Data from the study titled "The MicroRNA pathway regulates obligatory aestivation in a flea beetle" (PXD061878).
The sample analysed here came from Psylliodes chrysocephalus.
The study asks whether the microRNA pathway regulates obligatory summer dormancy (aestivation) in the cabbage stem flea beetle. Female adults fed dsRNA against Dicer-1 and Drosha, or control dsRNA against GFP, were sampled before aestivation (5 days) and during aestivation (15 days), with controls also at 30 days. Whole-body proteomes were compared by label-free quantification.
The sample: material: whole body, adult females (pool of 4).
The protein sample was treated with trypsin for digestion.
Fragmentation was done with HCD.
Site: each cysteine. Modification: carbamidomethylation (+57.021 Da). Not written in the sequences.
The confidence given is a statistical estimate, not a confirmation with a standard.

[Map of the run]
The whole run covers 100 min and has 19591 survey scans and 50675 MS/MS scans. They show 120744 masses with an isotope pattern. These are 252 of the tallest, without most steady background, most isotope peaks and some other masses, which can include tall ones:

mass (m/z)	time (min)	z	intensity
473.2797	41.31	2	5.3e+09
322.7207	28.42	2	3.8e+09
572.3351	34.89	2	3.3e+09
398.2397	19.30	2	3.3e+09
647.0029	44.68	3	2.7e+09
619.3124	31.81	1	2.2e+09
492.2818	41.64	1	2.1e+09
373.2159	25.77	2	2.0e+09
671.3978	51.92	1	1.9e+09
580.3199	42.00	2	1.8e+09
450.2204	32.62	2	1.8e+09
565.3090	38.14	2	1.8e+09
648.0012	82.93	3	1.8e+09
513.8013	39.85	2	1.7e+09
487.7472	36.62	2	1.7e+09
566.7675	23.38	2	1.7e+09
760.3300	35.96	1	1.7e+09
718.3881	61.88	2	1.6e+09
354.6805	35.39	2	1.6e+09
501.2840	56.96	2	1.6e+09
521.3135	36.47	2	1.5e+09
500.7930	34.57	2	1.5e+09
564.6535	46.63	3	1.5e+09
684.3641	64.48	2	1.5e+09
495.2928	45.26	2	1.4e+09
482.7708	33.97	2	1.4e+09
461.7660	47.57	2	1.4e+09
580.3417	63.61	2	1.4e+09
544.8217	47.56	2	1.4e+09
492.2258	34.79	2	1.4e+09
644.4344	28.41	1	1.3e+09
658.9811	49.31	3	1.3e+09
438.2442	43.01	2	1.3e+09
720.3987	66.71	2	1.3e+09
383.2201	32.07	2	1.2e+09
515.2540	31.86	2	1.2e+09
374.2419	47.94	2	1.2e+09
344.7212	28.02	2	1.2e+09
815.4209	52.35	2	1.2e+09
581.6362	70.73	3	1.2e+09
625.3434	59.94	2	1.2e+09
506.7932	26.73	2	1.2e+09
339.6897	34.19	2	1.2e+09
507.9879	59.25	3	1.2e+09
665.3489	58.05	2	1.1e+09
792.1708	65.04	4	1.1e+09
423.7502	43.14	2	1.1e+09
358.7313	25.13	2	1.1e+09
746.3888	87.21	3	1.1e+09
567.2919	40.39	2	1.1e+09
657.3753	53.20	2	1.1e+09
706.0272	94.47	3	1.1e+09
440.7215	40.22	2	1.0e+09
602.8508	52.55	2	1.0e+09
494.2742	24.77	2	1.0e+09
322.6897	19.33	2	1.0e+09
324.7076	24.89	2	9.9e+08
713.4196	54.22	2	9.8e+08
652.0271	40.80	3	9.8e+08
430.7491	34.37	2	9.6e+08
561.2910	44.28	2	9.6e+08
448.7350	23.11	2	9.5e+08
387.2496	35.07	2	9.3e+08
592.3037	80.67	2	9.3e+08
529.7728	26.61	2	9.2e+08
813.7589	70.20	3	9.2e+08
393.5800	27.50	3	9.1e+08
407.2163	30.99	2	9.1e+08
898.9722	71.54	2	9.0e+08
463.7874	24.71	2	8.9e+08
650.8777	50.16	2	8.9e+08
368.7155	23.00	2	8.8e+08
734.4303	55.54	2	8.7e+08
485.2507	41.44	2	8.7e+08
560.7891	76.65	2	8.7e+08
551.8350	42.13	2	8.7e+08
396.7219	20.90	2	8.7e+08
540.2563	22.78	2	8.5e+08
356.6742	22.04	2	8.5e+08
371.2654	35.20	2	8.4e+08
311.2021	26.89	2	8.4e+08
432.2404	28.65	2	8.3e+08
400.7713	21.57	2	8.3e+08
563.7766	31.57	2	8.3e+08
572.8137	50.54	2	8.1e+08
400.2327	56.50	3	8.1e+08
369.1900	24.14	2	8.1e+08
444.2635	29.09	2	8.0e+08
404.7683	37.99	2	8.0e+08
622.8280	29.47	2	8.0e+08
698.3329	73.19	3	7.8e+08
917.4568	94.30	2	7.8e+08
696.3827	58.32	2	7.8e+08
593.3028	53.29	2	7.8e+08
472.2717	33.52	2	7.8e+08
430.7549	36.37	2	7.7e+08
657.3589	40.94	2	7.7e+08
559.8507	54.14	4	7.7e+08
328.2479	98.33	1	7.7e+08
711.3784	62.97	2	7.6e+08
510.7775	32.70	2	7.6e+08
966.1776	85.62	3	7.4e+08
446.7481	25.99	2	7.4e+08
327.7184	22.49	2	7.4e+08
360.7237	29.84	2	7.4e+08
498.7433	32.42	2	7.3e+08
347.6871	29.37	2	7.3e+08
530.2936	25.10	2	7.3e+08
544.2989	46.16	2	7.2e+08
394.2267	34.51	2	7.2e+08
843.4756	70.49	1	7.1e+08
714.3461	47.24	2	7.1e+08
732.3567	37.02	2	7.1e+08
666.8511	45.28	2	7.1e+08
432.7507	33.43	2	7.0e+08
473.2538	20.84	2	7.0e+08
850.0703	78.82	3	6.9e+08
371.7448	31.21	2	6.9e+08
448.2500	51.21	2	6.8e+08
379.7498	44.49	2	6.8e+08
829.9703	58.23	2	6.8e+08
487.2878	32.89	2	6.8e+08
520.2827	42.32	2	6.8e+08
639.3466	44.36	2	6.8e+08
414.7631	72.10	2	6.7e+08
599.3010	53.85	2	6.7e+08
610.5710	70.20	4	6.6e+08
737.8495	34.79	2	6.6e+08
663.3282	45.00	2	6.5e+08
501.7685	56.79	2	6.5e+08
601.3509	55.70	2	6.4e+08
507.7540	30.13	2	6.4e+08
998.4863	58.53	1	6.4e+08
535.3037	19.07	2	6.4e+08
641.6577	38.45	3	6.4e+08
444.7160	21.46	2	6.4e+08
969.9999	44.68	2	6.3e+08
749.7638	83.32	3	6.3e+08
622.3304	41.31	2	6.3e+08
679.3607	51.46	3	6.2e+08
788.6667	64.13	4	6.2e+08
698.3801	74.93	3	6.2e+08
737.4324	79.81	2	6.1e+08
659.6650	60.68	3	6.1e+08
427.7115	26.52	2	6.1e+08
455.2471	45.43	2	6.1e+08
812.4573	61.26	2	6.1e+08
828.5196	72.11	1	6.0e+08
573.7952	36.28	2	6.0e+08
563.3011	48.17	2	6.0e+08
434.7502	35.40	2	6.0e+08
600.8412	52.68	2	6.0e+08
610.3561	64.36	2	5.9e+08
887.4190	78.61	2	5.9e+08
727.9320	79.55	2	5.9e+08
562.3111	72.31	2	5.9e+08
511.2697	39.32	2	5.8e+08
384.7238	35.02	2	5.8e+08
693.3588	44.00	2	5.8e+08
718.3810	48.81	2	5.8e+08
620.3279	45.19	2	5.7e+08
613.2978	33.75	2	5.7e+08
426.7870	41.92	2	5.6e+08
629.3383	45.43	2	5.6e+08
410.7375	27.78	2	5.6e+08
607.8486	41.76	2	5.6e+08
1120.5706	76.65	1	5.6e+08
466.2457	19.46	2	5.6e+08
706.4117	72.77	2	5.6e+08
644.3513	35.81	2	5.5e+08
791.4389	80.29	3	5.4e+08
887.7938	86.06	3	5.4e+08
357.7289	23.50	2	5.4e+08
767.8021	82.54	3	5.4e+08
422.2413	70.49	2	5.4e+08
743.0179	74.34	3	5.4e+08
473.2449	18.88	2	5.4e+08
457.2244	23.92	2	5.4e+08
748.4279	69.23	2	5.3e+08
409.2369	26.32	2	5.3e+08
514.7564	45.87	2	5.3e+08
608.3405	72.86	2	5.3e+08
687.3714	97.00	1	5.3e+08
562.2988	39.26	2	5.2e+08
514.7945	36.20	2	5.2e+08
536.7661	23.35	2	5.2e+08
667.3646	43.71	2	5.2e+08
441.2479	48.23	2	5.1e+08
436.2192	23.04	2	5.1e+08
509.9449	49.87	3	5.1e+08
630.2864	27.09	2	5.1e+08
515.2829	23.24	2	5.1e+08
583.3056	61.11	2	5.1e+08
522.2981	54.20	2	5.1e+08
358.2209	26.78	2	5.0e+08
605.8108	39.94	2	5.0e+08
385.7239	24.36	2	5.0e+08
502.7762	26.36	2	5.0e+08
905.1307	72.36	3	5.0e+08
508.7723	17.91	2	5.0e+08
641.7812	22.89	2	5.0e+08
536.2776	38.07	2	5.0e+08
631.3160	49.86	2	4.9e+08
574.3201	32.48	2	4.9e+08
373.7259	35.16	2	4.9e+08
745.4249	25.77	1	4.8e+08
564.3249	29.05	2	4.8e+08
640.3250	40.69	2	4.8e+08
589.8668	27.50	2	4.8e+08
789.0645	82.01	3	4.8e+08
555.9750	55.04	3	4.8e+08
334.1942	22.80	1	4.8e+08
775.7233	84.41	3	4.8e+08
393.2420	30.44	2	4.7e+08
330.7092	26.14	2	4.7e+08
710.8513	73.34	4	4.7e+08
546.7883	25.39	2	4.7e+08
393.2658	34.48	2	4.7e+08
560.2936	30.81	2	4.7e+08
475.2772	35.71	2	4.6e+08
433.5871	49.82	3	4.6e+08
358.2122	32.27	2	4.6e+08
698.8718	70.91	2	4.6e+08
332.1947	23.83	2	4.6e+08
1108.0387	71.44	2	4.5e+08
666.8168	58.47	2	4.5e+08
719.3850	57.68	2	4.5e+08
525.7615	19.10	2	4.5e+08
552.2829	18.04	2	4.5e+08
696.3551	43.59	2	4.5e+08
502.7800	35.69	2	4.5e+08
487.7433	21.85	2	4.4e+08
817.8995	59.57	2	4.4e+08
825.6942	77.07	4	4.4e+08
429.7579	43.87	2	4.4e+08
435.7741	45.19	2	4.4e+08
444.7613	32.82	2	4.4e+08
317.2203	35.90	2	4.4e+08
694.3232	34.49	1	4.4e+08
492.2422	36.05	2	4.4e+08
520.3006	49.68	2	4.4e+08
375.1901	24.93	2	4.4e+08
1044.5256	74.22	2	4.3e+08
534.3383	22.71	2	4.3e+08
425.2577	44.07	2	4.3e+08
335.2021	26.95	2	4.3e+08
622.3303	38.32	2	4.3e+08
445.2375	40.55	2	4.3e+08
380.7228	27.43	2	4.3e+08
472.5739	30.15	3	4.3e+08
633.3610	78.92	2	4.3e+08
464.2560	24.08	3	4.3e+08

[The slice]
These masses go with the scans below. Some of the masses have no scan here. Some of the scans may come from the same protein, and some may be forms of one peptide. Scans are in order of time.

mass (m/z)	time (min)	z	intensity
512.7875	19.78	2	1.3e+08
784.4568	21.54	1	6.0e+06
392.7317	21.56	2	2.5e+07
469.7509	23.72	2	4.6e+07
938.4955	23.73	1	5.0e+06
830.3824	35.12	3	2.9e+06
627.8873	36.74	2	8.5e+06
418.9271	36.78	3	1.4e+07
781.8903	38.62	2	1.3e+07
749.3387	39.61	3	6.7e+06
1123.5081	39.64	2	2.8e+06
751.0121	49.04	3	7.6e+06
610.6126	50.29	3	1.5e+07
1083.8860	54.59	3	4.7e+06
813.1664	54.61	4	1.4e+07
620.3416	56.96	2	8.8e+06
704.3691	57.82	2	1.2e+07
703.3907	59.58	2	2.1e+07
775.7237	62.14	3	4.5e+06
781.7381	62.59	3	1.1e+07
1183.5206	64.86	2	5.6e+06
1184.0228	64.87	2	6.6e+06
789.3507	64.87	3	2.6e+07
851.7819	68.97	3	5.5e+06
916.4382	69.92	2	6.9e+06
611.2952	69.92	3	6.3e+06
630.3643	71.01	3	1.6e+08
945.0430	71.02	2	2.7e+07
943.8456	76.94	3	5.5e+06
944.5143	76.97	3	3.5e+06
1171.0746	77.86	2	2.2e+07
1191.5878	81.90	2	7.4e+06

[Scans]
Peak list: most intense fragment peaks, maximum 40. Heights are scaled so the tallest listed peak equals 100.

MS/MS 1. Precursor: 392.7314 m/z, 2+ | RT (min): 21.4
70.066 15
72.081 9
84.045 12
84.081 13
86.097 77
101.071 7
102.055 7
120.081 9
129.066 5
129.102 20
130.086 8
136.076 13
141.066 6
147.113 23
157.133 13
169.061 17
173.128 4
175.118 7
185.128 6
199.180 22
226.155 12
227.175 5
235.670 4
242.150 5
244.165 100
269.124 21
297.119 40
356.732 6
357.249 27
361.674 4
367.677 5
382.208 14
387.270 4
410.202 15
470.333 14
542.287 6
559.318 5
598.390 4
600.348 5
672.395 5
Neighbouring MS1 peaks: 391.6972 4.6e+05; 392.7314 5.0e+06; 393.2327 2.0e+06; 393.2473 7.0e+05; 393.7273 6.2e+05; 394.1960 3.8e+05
Sequence: EGGALLPK
Estimated confidence: confident
Source protein: NADP-dependent oxidoreductase domain-containing protein (PSYICH_LOCUS1266, A0A9P0CCY1)
Annotation: 147.113 [y1], 244.165 [y2], 357.249 [y3], 470.333 [y4], 235.670 [y4++], 598.390 [y6], 129.102 [y1-H2O], 130.086 [y1-NH3], 226.155 [y2-H2O], 169.061 [b2-H2O], 297.119 [b4-H2O], 410.202 [b5-H2O], 102.055 [a1], 101.071 [internal GA-CO], 129.066 [internal GA], 157.133 [internal AL-CO], 185.128 [internal AL], 199.180 [internal LL-CO], 227.175 [internal LL], 242.150 [internal GAL], 70.066 [imm. P], 84.045 [imm. E-H2O], 84.081 [imm. K-NH3], 86.097 [imm. L/I]

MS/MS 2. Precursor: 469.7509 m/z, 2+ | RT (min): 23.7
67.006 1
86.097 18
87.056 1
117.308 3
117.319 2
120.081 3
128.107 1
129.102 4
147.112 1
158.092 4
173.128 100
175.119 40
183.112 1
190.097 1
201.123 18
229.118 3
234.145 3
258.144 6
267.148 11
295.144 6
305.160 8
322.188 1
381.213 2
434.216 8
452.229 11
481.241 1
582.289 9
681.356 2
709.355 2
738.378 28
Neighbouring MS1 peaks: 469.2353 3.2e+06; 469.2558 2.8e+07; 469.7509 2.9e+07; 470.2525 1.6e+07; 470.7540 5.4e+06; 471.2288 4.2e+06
Sequence: SIGVSNFSK
Estimated confidence: confident
Source protein: NADP-dependent oxidoreductase domain-containing protein (PSYICH_LOCUS1266, A0A9P0CCY1)
Annotation: 147.112 [y1], 234.145 [y2], 381.213 [y3], 582.289 [y5], 681.356 [y6], 738.378 [y7], 201.123 [b2], 258.144 [b3], 129.102 [y1-H2O], 183.112 [b2-H2O], 173.128 [a2], 86.097 [imm. L/I], 87.056 [imm. N], 120.081 [imm. F]

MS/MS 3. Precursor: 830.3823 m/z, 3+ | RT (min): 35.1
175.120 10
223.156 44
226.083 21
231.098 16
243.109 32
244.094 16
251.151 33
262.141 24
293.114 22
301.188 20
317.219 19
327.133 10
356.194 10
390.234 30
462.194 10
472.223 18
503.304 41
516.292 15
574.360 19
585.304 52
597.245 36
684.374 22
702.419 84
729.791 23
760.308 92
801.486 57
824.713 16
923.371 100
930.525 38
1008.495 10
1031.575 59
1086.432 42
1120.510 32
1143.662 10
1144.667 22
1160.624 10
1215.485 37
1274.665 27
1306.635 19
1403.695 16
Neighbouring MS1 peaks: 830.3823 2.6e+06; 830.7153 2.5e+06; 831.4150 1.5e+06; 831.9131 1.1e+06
Sequence: HIDCAYYYENETEVGAAIKDK
Estimated confidence: confident
Source protein: NADP-dependent oxidoreductase domain-containing protein (PSYICH_LOCUS1266, A0A9P0CCY1)
Annotation: 262.141 [y2], 390.234 [y3], 574.360 [y5], 702.419 [y7], 801.486 [y8], 930.525 [y9], 1031.575 [y10], 516.292 [y10++], 1160.624 [y11], 1274.665 [y12], 1403.695 [y13], 251.151 [b2], 597.245 [b5], 760.308 [b6], 923.371 [b7], 462.194 [b7++], 1086.432 [b8], 1215.485 [b9], 729.791 [b11++], 223.156 [a2], 824.713 [prec-NH3+++], 226.083 [internal EN-H2O], 231.098 [internal ET], 244.094 [internal EN], 293.114 [internal YE], 327.133 [internal YY]

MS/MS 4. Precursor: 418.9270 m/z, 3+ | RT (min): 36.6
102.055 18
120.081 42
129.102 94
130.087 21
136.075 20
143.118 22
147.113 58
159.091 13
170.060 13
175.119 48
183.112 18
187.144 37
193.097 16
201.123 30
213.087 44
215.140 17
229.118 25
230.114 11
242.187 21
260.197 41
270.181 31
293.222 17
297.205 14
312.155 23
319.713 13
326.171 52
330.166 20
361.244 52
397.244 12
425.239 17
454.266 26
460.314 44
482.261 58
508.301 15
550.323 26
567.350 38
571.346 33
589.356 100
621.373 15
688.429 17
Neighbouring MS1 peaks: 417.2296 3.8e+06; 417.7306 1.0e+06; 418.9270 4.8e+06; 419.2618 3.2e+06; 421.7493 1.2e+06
Sequence: LKPDLVEVTLK
Estimated confidence: confident
Source protein: NADP-dependent oxidoreductase domain-containing protein (PSYICH_LOCUS1266, A0A9P0CCY1)
Annotation: 147.113 [y1], 260.197 [y2], 361.244 [y3], 460.314 [y4], 589.356 [y5], 688.429 [y6], 571.346 [y10++], 242.187 [b2], 454.266 [b4], 567.350 [b5], 129.102 [y1-H2O], 130.087 [y1-NH3], 550.323 [b5-NH3], 312.155 [internal EVT-H2O], 326.171 [internal PDL], 330.166 [internal EVT], 425.239 [internal PDLV], 102.055 [imm. E]

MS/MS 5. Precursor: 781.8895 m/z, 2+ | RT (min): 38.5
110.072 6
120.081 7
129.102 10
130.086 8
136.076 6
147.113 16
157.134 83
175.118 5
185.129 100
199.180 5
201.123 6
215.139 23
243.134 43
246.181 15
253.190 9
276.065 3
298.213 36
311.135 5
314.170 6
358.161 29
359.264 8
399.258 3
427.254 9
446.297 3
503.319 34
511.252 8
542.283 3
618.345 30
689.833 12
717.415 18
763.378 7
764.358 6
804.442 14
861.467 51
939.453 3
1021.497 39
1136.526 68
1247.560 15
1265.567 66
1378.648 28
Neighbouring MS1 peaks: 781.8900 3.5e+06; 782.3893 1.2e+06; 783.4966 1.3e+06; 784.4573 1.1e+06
Sequence: not identified

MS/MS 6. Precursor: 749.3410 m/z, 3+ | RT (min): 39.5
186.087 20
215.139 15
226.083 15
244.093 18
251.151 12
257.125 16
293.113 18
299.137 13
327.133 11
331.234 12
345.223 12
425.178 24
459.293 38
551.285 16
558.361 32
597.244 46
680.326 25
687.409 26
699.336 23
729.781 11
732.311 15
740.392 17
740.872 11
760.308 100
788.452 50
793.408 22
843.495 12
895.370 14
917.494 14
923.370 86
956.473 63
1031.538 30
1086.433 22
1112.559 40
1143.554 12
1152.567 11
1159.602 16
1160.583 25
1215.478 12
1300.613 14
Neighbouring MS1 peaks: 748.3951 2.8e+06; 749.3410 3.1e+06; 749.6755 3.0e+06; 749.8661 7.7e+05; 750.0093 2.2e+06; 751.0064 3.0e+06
Relative to scan 3, the neutral mass is about 243.12 Da lighter. Shared peaks include that scan's b2, b5, b6, b7, b8, b9 and b11++. Shifted by that mass: scan 3's y5 to 331.234 (y3 here), y7 to 459.293 (y5 here), y8 to 558.361 (y6 here), y9 to 687.409 (y7 here), y10 to 788.452 (y8 here).
Sequence: HIDCAYYYENETEVGAAIK
Estimated confidence: confident
Source protein: NADP-dependent oxidoreductase domain-containing protein (PSYICH_LOCUS1266, A0A9P0CCY1)
Annotation: 331.234 [y3], 459.293 [y5], 558.361 [y6], 687.409 [y7], 788.452 [y8], 917.494 [y9], 1031.538 [y10], 1160.583 [y11], 251.151 [b2], 597.244 [b5], 760.308 [b6], 923.370 [b7], 1086.433 [b8], 1215.478 [b9], 729.781 [b11++], 1143.554 [y11-NH3], 732.311 [a6], 226.083 [internal EN-H2O], 244.093 [internal EN], 293.113 [internal YE], 299.137 [internal YY-CO], 327.133 [internal YY]

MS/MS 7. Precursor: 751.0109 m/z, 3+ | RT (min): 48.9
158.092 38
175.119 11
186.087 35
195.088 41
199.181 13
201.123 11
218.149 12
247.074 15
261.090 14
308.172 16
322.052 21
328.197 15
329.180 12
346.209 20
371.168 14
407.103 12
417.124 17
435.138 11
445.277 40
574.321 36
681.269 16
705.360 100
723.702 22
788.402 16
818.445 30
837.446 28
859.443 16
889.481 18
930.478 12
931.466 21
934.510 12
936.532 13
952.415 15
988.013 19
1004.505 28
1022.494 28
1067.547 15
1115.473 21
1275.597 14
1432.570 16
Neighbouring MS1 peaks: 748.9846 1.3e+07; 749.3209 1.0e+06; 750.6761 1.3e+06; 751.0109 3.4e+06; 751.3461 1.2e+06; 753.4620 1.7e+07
Sequence: NANAVTHEDYMDAIMEVQAK selected as M+1
Estimated confidence: confident
Source protein: AAA+ ATPase domain-containing protein (PSYICH_LOCUS3124, A0A9P0G9P2)
Annotation: 218.149 [y2], 346.209 [y3], 445.277 [y4], 574.321 [y5], 705.360 [y6], 818.445 [y7], 889.481 [y8], 1004.505 [y9], 186.087 [b2], 371.168 [b4], 952.415 [b9], 1115.473 [b10], 681.269 [b12++], 1432.570 [b13], 201.123 [y2-NH3], 328.197 [y3-H2O], 329.180 [y3-NH3], 158.092 [a2], 247.074 [internal MD], 261.090 [internal ME]

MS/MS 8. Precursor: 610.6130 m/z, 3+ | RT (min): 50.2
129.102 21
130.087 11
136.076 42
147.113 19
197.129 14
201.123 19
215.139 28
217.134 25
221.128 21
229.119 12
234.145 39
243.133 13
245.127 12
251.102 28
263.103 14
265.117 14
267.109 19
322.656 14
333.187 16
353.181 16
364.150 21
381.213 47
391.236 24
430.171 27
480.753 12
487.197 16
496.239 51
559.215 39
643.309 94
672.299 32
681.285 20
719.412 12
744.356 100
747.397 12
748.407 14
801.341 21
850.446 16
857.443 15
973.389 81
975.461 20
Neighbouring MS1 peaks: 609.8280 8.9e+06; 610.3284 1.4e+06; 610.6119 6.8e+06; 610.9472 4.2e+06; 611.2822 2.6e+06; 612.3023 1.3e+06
Sequence: none found

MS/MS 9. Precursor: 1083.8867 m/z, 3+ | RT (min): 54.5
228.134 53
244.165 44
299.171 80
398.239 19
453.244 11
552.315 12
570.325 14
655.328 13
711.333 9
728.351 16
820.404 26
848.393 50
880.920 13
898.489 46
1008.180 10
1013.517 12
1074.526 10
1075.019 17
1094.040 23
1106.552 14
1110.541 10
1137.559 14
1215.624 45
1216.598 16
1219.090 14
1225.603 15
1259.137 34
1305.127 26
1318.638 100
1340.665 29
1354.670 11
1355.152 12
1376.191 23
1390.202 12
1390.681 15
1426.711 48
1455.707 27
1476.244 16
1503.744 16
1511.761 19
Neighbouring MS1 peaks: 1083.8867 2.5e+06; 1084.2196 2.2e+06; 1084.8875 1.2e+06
Sequence: NIAVTAYSPLGSPDRPWAKPDDPVLTEDPK
Estimated confidence: probable
Source protein: NADP-dependent oxidoreductase domain-containing protein (PSYICH_LOCUS1266, A0A9P0CCY1)
Annotation: 244.165 [y2], 898.489 [y8], 1013.517 [y9], 1225.603 [y11], 1110.541 [y20++], 1215.624 [y22++], 1259.137 [y23++], 1340.665 [y24++], 1376.191 [y25++], 1426.711 [y26++], 1476.244 [y27++], 1511.761 [y28++], 1008.180 [y28+++], 228.134 [b2], 299.171 [b3], 398.239 [b4], 570.325 [b6], 1503.744 [b28++], 552.315 [b6-H2O], 1216.598 [b23-NH3++], 655.328 [internal PVLTED]

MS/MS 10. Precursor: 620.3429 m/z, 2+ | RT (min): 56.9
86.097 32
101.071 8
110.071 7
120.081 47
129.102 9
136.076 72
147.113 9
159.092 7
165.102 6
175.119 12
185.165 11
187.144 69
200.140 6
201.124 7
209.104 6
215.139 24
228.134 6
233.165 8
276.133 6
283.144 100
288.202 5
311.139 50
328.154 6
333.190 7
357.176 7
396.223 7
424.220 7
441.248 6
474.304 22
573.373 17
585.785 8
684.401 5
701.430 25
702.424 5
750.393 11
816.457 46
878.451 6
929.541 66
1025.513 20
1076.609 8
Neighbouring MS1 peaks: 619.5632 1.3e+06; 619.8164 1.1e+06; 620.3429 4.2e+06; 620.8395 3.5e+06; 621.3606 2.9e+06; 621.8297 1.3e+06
Sequence: YFLDQVSVIR
Estimated confidence: confident
Source protein: Guanine nucleotide-binding protein G(s) subunit alpha (PSYICH_LOCUS11105, A0A9P0CZ64)
Annotation: 175.119 [y1], 288.202 [y2], 474.304 [y4], 573.373 [y5], 701.430 [y6], 816.457 [y7], 929.541 [y8], 1076.609 [y9], 311.139 [b2], 424.220 [b3], 684.401 [y6-NH3], 283.144 [a2], 396.223 [a3], 200.140 [internal QV-CO], 228.134 [internal QV], 357.176 [internal LDQ], 86.097 [imm. L/I], 101.071 [imm. Q], 120.081 [imm. F], 136.076 [imm. Y]

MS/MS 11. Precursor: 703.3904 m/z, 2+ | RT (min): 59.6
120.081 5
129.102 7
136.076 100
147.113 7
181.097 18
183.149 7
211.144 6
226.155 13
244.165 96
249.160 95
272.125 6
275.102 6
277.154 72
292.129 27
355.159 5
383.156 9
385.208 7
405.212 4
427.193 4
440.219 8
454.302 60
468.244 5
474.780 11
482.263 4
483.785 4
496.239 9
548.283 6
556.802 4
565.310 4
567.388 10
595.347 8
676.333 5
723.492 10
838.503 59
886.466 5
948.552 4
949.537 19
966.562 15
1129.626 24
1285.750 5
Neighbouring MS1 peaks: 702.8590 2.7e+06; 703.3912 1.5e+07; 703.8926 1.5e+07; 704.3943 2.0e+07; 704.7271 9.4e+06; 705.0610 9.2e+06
Sequence: YLYQN[Deamidated]GVIPIPK
Estimated confidence: probable
Source protein: NADP-dependent oxidoreductase domain-containing protein (PSYICH_LOCUS1266, A0A9P0CCY1)
Annotation: 147.113 [y1], 244.165 [y2], 454.302 [y4], 567.388 [y5], 838.503 [y8], 966.562 [y9], 483.785 [y9++], 1129.626 [y10], 277.154 [b2], 440.219 [b3], 129.102 [y1-H2O], 226.155 [y2-H2O], 949.537 [y9-NH3], 556.802 [y10-NH3++], 249.160 [a2], 183.149 [internal IP-CO], 211.144 [internal IP], 272.125 [internal N[Deamidated]GV], 292.129 [internal YQ], 385.208 [internal N[Deamidated]GVI], 405.212 [internal LYQ], 136.076 [imm. Y]

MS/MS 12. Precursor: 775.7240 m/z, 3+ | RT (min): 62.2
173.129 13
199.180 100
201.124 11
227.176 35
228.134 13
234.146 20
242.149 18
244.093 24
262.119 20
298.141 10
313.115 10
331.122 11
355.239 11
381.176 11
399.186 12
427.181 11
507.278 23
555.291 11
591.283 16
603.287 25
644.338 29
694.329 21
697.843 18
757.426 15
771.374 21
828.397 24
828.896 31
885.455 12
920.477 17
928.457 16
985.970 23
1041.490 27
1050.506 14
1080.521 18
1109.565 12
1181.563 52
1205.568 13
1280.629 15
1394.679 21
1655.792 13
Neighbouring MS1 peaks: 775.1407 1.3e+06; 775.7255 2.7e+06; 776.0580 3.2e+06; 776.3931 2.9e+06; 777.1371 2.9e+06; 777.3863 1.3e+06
Sequence: LLQDSINFNVTCYLHSSVSK
Estimated confidence: confident
Source protein: AIMP2 thioredoxin-like domain-containing protein (PSYICH_LOCUS12524, A0A9P0D9Y5)
Annotation: 234.146 [y2], 507.278 [y5], 644.338 [y6], 757.426 [y7], 920.477 [y8], 1080.521 [y9], 1181.563 [y10], 591.283 [y10++], 1280.629 [y11], 1394.679 [y12], 697.843 [y12++], 771.374 [y13++], 1655.792 [y14], 828.397 [y14++], 928.457 [y16++], 985.970 [y17++], 227.176 [b2], 355.239 [b3], 1041.490 [y18-NH3++], 199.180 [a2], 173.129 [internal SI-CO], 201.124 [internal SI], 228.134 [internal IN], 242.149 [internal LQ], 244.093 [internal QD], 262.119 [internal NF], 828.896 [y14++ iso1]

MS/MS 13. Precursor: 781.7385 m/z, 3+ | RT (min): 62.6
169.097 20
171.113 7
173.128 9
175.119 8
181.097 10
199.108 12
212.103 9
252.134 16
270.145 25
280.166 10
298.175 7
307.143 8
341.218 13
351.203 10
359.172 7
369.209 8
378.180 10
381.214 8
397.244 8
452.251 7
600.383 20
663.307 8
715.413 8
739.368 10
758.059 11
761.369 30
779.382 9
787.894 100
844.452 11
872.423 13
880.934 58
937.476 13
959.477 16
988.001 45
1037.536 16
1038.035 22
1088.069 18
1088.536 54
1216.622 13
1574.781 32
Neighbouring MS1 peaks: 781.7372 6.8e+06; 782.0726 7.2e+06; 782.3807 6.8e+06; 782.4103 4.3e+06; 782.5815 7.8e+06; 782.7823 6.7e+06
Sequence: APTVTLWPNFKEDEDAQILR
Estimated confidence: likely
Annotation: 175.119 [y1], 600.383 [y5], 715.413 [y6], 844.452 [y7], 959.477 [y8], 1216.622 [y10], 739.368 [y12++], 1574.781 [y13], 787.894 [y13++], 880.934 [y14++], 937.476 [y15++], 988.001 [y16++], 1037.536 [y17++], 758.059 [y19+++], 169.097 [b2], 270.145 [b3], 872.423 [b15++], 779.382 [y13-NH3++], 252.134 [b3-H2O], 351.203 [b4-H2O], 452.251 [b5-H2O], 171.113 [internal PT-CO], 181.097 [internal PT-H2O], 199.108 [internal PT], 212.103 [internal PN], 280.166 [internal PTV-H2O], 298.175 [internal PTV], 359.172 [internal PNF], 1038.035 [y17++ iso1]

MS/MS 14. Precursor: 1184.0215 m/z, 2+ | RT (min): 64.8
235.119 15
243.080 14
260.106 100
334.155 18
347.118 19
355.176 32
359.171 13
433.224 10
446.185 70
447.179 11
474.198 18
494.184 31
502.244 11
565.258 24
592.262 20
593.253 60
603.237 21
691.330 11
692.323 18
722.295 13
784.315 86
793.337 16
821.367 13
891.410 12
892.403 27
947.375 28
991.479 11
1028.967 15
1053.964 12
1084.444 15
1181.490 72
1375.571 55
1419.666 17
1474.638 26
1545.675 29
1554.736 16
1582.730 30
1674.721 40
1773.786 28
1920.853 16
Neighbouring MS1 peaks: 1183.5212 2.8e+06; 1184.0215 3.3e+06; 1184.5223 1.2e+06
Sequence: VCWFVEAVGHPHYPFNDEY selected as M+1
Estimated confidence: confident
Source protein: NADP-dependent oxidoreductase domain-containing protein (PSYICH_LOCUS1266, A0A9P0CCY1)
Annotation: 784.315 [y6], 947.375 [y7], 1084.444 [y8], 1181.490 [y9], 1375.571 [y11], 1474.638 [y12], 1545.675 [y13], 1674.721 [y14], 1773.786 [y15], 1920.853 [y16], 1053.964 [y17++], 260.106 [b2], 446.185 [b3], 593.253 [b4], 692.323 [b5], 821.367 [b6], 892.403 [b7], 991.479 [b8], 1419.666 [b12], 1582.730 [b13], 565.258 [a4], 1554.736 [a13], 235.119 [internal HP], 334.155 [internal WF], 347.118 [internal CW], 359.171 [internal PFN], 433.224 [internal WFV], 474.198 [internal PFND], 494.184 [internal CWF], 603.237 [internal PFNDE]

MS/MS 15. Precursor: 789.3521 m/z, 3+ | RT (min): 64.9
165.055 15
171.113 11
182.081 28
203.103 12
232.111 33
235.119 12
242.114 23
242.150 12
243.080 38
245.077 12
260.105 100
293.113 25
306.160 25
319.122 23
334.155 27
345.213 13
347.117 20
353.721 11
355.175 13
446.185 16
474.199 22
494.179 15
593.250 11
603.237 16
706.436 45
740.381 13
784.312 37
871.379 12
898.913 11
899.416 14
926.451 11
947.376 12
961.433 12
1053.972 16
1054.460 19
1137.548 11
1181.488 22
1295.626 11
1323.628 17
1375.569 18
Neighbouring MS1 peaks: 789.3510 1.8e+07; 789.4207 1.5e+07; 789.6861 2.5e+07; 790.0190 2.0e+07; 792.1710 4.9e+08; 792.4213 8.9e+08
Sequence: VCWFVEAVGHPHYPFNDEY
Estimated confidence: probable
Source protein: NADP-dependent oxidoreductase domain-containing protein (PSYICH_LOCUS1266, A0A9P0CCY1)
Annotation: 182.081 [y1], 784.312 [y6], 947.376 [y7], 1181.488 [y9], 1375.569 [y11], 1053.972 [y17++], 260.105 [b2], 446.185 [b3], 593.250 [b4], 293.113 [y2-H2O], 232.111 [a2], 474.199 [internal PFND], 603.237 [internal PFNDE]

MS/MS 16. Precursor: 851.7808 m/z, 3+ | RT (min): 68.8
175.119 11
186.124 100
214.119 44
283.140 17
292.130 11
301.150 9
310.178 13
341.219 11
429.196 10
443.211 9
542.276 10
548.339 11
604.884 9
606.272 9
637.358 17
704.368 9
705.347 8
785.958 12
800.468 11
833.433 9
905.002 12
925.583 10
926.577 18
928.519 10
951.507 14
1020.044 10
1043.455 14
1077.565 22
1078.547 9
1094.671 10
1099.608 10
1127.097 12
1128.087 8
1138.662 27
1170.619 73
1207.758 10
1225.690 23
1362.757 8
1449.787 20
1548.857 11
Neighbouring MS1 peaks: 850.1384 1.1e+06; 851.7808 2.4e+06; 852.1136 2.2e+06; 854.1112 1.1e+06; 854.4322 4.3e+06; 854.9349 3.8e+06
Sequence: NVSVDTEFIVSHSPIQGEVNLLR
Estimated confidence: confident
Source protein: AIMP2 thioredoxin-like domain-containing protein (PSYICH_LOCUS12524, A0A9P0D9Y5)
Annotation: 175.119 [y1], 800.468 [y7], 928.519 [y8], 1138.662 [y10], 1225.690 [y11], 1362.757 [y12], 1449.787 [y13], 1548.857 [y14], 905.002 [y16++], 1020.044 [y18++], 1077.565 [y19++], 1127.097 [y20++], 1170.619 [y21++], 214.119 [b2], 301.150 [b3], 283.140 [b3-H2O], 186.124 [a2], 341.219 [internal NLL]

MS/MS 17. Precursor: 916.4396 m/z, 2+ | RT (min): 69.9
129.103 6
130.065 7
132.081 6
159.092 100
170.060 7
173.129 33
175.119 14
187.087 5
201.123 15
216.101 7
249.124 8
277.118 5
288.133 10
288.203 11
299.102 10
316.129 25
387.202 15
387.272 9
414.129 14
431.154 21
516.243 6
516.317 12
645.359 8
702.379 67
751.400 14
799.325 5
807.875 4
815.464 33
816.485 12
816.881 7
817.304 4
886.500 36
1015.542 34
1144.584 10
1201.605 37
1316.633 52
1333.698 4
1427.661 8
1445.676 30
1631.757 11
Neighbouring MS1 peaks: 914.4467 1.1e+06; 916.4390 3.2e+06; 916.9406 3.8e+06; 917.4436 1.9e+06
Sequence: SIWEDGEEALGEEVLR
Estimated confidence: confident
Source protein: AAA+ ATPase domain-containing protein (PSYICH_LOCUS3124, A0A9P0G9P2)
Annotation: 175.119 [y1], 288.203 [y2], 387.272 [y3], 516.317 [y4], 645.359 [y5], 702.379 [y6], 815.464 [y7], 886.500 [y8], 1015.542 [y9], 1144.584 [y10], 1201.605 [y11], 1316.633 [y12], 1445.676 [y13], 1631.757 [y14], 201.123 [b2], 387.202 [b3], 516.243 [b4], 1427.661 [y13-H2O], 807.875 [y14-NH3++], 799.325 [b7-H2O], 173.129 [a2], 288.133 [internal WE-CO], 316.129 [internal WE], 431.154 [internal WED], 159.092 [imm. W]

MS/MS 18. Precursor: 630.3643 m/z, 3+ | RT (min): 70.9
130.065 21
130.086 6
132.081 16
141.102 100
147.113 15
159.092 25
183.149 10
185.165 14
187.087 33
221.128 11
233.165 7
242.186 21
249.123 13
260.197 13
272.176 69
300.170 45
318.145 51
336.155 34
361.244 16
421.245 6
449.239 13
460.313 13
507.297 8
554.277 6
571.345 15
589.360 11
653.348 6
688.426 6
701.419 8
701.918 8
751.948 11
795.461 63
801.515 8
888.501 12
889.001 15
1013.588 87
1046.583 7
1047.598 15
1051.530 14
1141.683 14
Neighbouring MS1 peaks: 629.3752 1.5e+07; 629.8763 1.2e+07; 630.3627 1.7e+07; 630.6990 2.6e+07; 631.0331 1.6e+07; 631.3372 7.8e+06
Against scan 4, the neutral mass is about 634.31 Da heavier. Recurring here: scan 4's y1, y2, y3, y4, y5, y6 and y10++.
Sequence: LWSTFLKPDLVEVTLK
Estimated confidence: confident
Source protein: NADP-dependent oxidoreductase domain-containing protein (PSYICH_LOCUS1266, A0A9P0CCY1)
Annotation: 147.113 [y1], 260.197 [y2], 361.244 [y3], 460.313 [y4], 589.360 [y5], 688.426 [y6], 801.515 [y7], 1013.588 [y9], 507.297 [y9++], 1141.683 [y10], 571.345 [y10++], 701.419 [y12++], 751.948 [y13++], 795.461 [y14++], 888.501 [y15++], 300.170 [b2], 130.086 [y1-NH3], 242.186 [y2-H2O], 272.176 [a2], 221.128 [internal TF-CO], 249.123 [internal TF], 318.145 [internal STF-H2O], 336.155 [internal STF], 449.239 [internal STFL], 653.348 [internal PDLVEV], 159.092 [imm. W], 701.918 [y12++ iso1], 889.001 [y15++ iso1]

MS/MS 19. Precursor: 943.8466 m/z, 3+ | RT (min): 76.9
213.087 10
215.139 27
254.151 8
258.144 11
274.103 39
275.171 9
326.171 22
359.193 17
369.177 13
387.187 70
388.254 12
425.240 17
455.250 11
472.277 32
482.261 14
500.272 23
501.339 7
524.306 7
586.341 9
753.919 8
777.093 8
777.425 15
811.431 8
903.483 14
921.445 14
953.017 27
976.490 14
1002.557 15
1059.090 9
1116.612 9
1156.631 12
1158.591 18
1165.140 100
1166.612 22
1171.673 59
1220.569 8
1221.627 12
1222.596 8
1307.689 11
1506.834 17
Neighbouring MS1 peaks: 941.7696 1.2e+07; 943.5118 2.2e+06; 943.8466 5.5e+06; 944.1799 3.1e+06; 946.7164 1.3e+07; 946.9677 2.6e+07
Sequence: LTGDLPDLVVNANPTHPPFSLEILQK selected as M+1
Estimated confidence: confident
Source protein: AIMP2 thioredoxin-like domain-containing protein (PSYICH_LOCUS12524, A0A9P0D9Y5)
Annotation: 275.171 [y2], 388.254 [y3], 501.339 [y4], 1171.673 [y10], 586.341 [y10++], 1506.834 [y13], 753.919 [y13++], 903.483 [y16++], 953.017 [y17++], 1002.557 [y18++], 1059.090 [y19++], 1116.612 [y20++], 1165.140 [y21++], 1307.689 [y24++], 215.139 [b2], 387.187 [b4], 500.272 [b5], 258.144 [y2-NH3], 254.151 [b3-H2O], 369.177 [b4-H2O], 482.261 [b5-H2O], 359.193 [a4], 472.277 [a5], 213.087 [internal PD], 274.103 [internal TGD], 326.171 [internal DLP], 425.240 [internal PDLV], 524.306 [internal PDLVV]

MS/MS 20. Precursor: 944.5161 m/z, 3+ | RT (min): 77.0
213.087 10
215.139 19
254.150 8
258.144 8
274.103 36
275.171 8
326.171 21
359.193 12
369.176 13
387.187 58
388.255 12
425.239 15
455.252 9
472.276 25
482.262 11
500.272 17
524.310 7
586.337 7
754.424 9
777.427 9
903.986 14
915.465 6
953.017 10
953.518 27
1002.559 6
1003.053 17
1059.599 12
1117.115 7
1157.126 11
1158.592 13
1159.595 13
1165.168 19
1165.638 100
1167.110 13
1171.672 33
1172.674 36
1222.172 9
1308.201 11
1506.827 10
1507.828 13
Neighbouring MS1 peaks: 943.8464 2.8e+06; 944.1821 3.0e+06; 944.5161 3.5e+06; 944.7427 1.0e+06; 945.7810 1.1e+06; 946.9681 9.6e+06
Sequence: LTGDLPDLVVN[Deamidated]ANPTHPPFSLEILQK selected as M+2
Estimated confidence: possible
Also possible: LTGDLPDLVVNAN[Deamidated]PTHPPFSLEILQK selected as M+2, unlikely
Source protein: AIMP2 thioredoxin-like domain-containing protein (PSYICH_LOCUS12524, A0A9P0D9Y5)
Annotation (top candidate): 275.171 [y2], 388.255 [y3], 1171.672 [y10], 586.337 [y10++], 1506.827 [y13], 903.986 [y16++], 953.518 [y17++], 1003.053 [y18++], 1059.599 [y19++], 1117.115 [y20++], 1165.638 [y21++], 1222.172 [y22++], 1308.201 [y24++], 215.139 [b2], 387.187 [b4], 500.272 [b5], 258.144 [y2-NH3], 1157.126 [y21-NH3++], 254.150 [b3-H2O], 369.176 [b4-H2O], 482.262 [b5-H2O], 359.193 [a4], 472.276 [a5], 213.087 [internal PD], 274.103 [internal TGD], 326.171 [internal DLP], 425.239 [internal PDLV], 524.310 [internal PDLVV], 1172.674 [y10 iso1], 1507.828 [y13 iso1]

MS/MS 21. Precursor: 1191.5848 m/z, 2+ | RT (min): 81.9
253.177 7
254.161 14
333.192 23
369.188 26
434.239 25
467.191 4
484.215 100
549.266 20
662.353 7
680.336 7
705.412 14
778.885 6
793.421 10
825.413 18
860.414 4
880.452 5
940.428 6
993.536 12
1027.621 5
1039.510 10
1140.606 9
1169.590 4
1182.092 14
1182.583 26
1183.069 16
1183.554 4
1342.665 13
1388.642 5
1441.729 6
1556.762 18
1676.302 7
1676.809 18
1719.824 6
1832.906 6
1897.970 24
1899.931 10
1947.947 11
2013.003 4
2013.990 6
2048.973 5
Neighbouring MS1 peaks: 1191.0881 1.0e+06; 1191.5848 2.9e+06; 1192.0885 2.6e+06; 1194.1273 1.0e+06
Sequence: RPDDPVLSIFSN[Deamidated]VDYIDTWK selected as M+1
Estimated confidence: probable
Source protein: NADP-dependent oxidoreductase domain-containing protein (PSYICH_LOCUS1266, A0A9P0CCY1)
Annotation: 333.192 [y2], 434.239 [y3], 549.266 [y4], 662.353 [y5], 825.413 [y6], 1039.510 [y8], 1388.642 [y11], 1897.970 [y16], 254.161 [b2], 369.188 [b3], 484.215 [b4], 680.336 [b6], 793.421 [b7], 880.452 [b8], 993.536 [b9], 1140.606 [b10], 1342.665 [b12], 1441.729 [b13], 1556.762 [b14], 778.885 [b14++], 1719.824 [b15], 860.414 [b15++], 1832.906 [b16], 1947.947 [b17], 2048.973 [b18], 467.191 [b4-NH3], 1182.583 [prec-NH3++]

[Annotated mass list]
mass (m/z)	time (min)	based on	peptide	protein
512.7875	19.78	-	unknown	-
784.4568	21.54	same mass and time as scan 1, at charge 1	EGGALLPK	NADP-dependent oxidoreductase domain-containing protein (A0A9P0CCY1)
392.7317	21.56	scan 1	EGGALLPK	NADP-dependent oxidoreductase domain-containing protein (A0A9P0CCY1)
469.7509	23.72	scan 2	SIGVSNFSK	NADP-dependent oxidoreductase domain-containing protein (A0A9P0CCY1)
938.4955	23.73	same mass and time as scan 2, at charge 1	SIGVSNFSK	NADP-dependent oxidoreductase domain-containing protein (A0A9P0CCY1)
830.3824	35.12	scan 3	HIDCAYYYENETEVGAAIKDK	NADP-dependent oxidoreductase domain-containing protein (A0A9P0CCY1)
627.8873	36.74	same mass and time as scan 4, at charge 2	LKPDLVEVTLK	NADP-dependent oxidoreductase domain-containing protein (A0A9P0CCY1)
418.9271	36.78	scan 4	LKPDLVEVTLK	NADP-dependent oxidoreductase domain-containing protein (A0A9P0CCY1)
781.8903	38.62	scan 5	unknown	-
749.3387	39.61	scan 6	HIDCAYYYENETEVGAAIK	NADP-dependent oxidoreductase domain-containing protein (A0A9P0CCY1)
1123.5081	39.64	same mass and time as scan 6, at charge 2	HIDCAYYYENETEVGAAIK	NADP-dependent oxidoreductase domain-containing protein (A0A9P0CCY1)
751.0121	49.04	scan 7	NANAVTHEDYMDAIMEVQAK selected as M+1	AAA+ ATPase domain-containing protein (A0A9P0G9P2)
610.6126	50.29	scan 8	unknown	-
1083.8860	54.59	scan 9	NIAVTAYSPLGSPDRPWAKPDDPVLTEDPK	NADP-dependent oxidoreductase domain-containing protein (A0A9P0CCY1)
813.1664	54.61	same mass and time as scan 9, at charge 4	NIAVTAYSPLGSPDRPWAKPDDPVLTEDPK	NADP-dependent oxidoreductase domain-containing protein (A0A9P0CCY1)
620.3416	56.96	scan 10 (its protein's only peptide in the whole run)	YFLDQVSVIR	Guanine nucleotide-binding protein G(s) subunit alpha (A0A9P0CZ64) (rests on one peptide)
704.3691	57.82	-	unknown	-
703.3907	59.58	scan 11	YLYQN[Deamidated]GVIPIPK	NADP-dependent oxidoreductase domain-containing protein (A0A9P0CCY1)
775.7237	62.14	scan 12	LLQDSINFNVTCYLHSSVSK	AIMP2 thioredoxin-like domain-containing protein (A0A9P0D9Y5)
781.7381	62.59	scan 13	APTVTLWPNFKEDEDAQILR (uncertain)	-
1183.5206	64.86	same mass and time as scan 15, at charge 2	VCWFVEAVGHPHYPFNDEY	NADP-dependent oxidoreductase domain-containing protein (A0A9P0CCY1)
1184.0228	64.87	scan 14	VCWFVEAVGHPHYPFNDEY selected as M+1	NADP-dependent oxidoreductase domain-containing protein (A0A9P0CCY1)
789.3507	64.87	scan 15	VCWFVEAVGHPHYPFNDEY	NADP-dependent oxidoreductase domain-containing protein (A0A9P0CCY1)
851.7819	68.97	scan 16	NVSVDTEFIVSHSPIQGEVNLLR	AIMP2 thioredoxin-like domain-containing protein (A0A9P0D9Y5)
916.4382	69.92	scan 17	SIWEDGEEALGEEVLR	AAA+ ATPase domain-containing protein (A0A9P0G9P2)
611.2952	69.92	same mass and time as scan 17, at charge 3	SIWEDGEEALGEEVLR	AAA+ ATPase domain-containing protein (A0A9P0G9P2)
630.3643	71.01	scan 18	LWSTFLKPDLVEVTLK	NADP-dependent oxidoreductase domain-containing protein (A0A9P0CCY1)
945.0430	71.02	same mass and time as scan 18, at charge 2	LWSTFLKPDLVEVTLK	NADP-dependent oxidoreductase domain-containing protein (A0A9P0CCY1)
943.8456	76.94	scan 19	LTGDLPDLVVNANPTHPPFSLEILQK selected as M+1	AIMP2 thioredoxin-like domain-containing protein (A0A9P0D9Y5)
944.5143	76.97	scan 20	LTGDLPDLVVN[Deamidated]ANPTHPPFSLEILQK selected as M+2 (uncertain)	AIMP2 thioredoxin-like domain-containing protein (A0A9P0D9Y5)
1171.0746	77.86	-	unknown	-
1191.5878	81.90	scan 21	RPDDPVLSIFSN[Deamidated]VDYIDTWK selected as M+1	NADP-dependent oxidoreductase domain-containing protein (A0A9P0CCY1)

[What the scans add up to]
- Scans 1, 2, 3, 4, 6, 9, 11, 14, 15, 18 and 21: 10 peptides of NADP-dependent oxidoreductase domain-containing protein (PSYICH_LOCUS1266, A0A9P0CCY1). These scans cover residues 43-63, 80-95, 119-146, 159-167, 205-234, 253-264 and 299-317 of its 317 residues.
- Scans 7 and 17: 2 peptides of AAA+ ATPase domain-containing protein (PSYICH_LOCUS3124, A0A9P0G9P2). These scans cover residues 8-23 and 399-418 of its 427 residues.
- Scans 12, 16, 19 and 20: 3 peptides of AIMP2 thioredoxin-like domain-containing protein (PSYICH_LOCUS12524, A0A9P0D9Y5). These scans cover residues 124-169 and 201-223 of its 321 residues.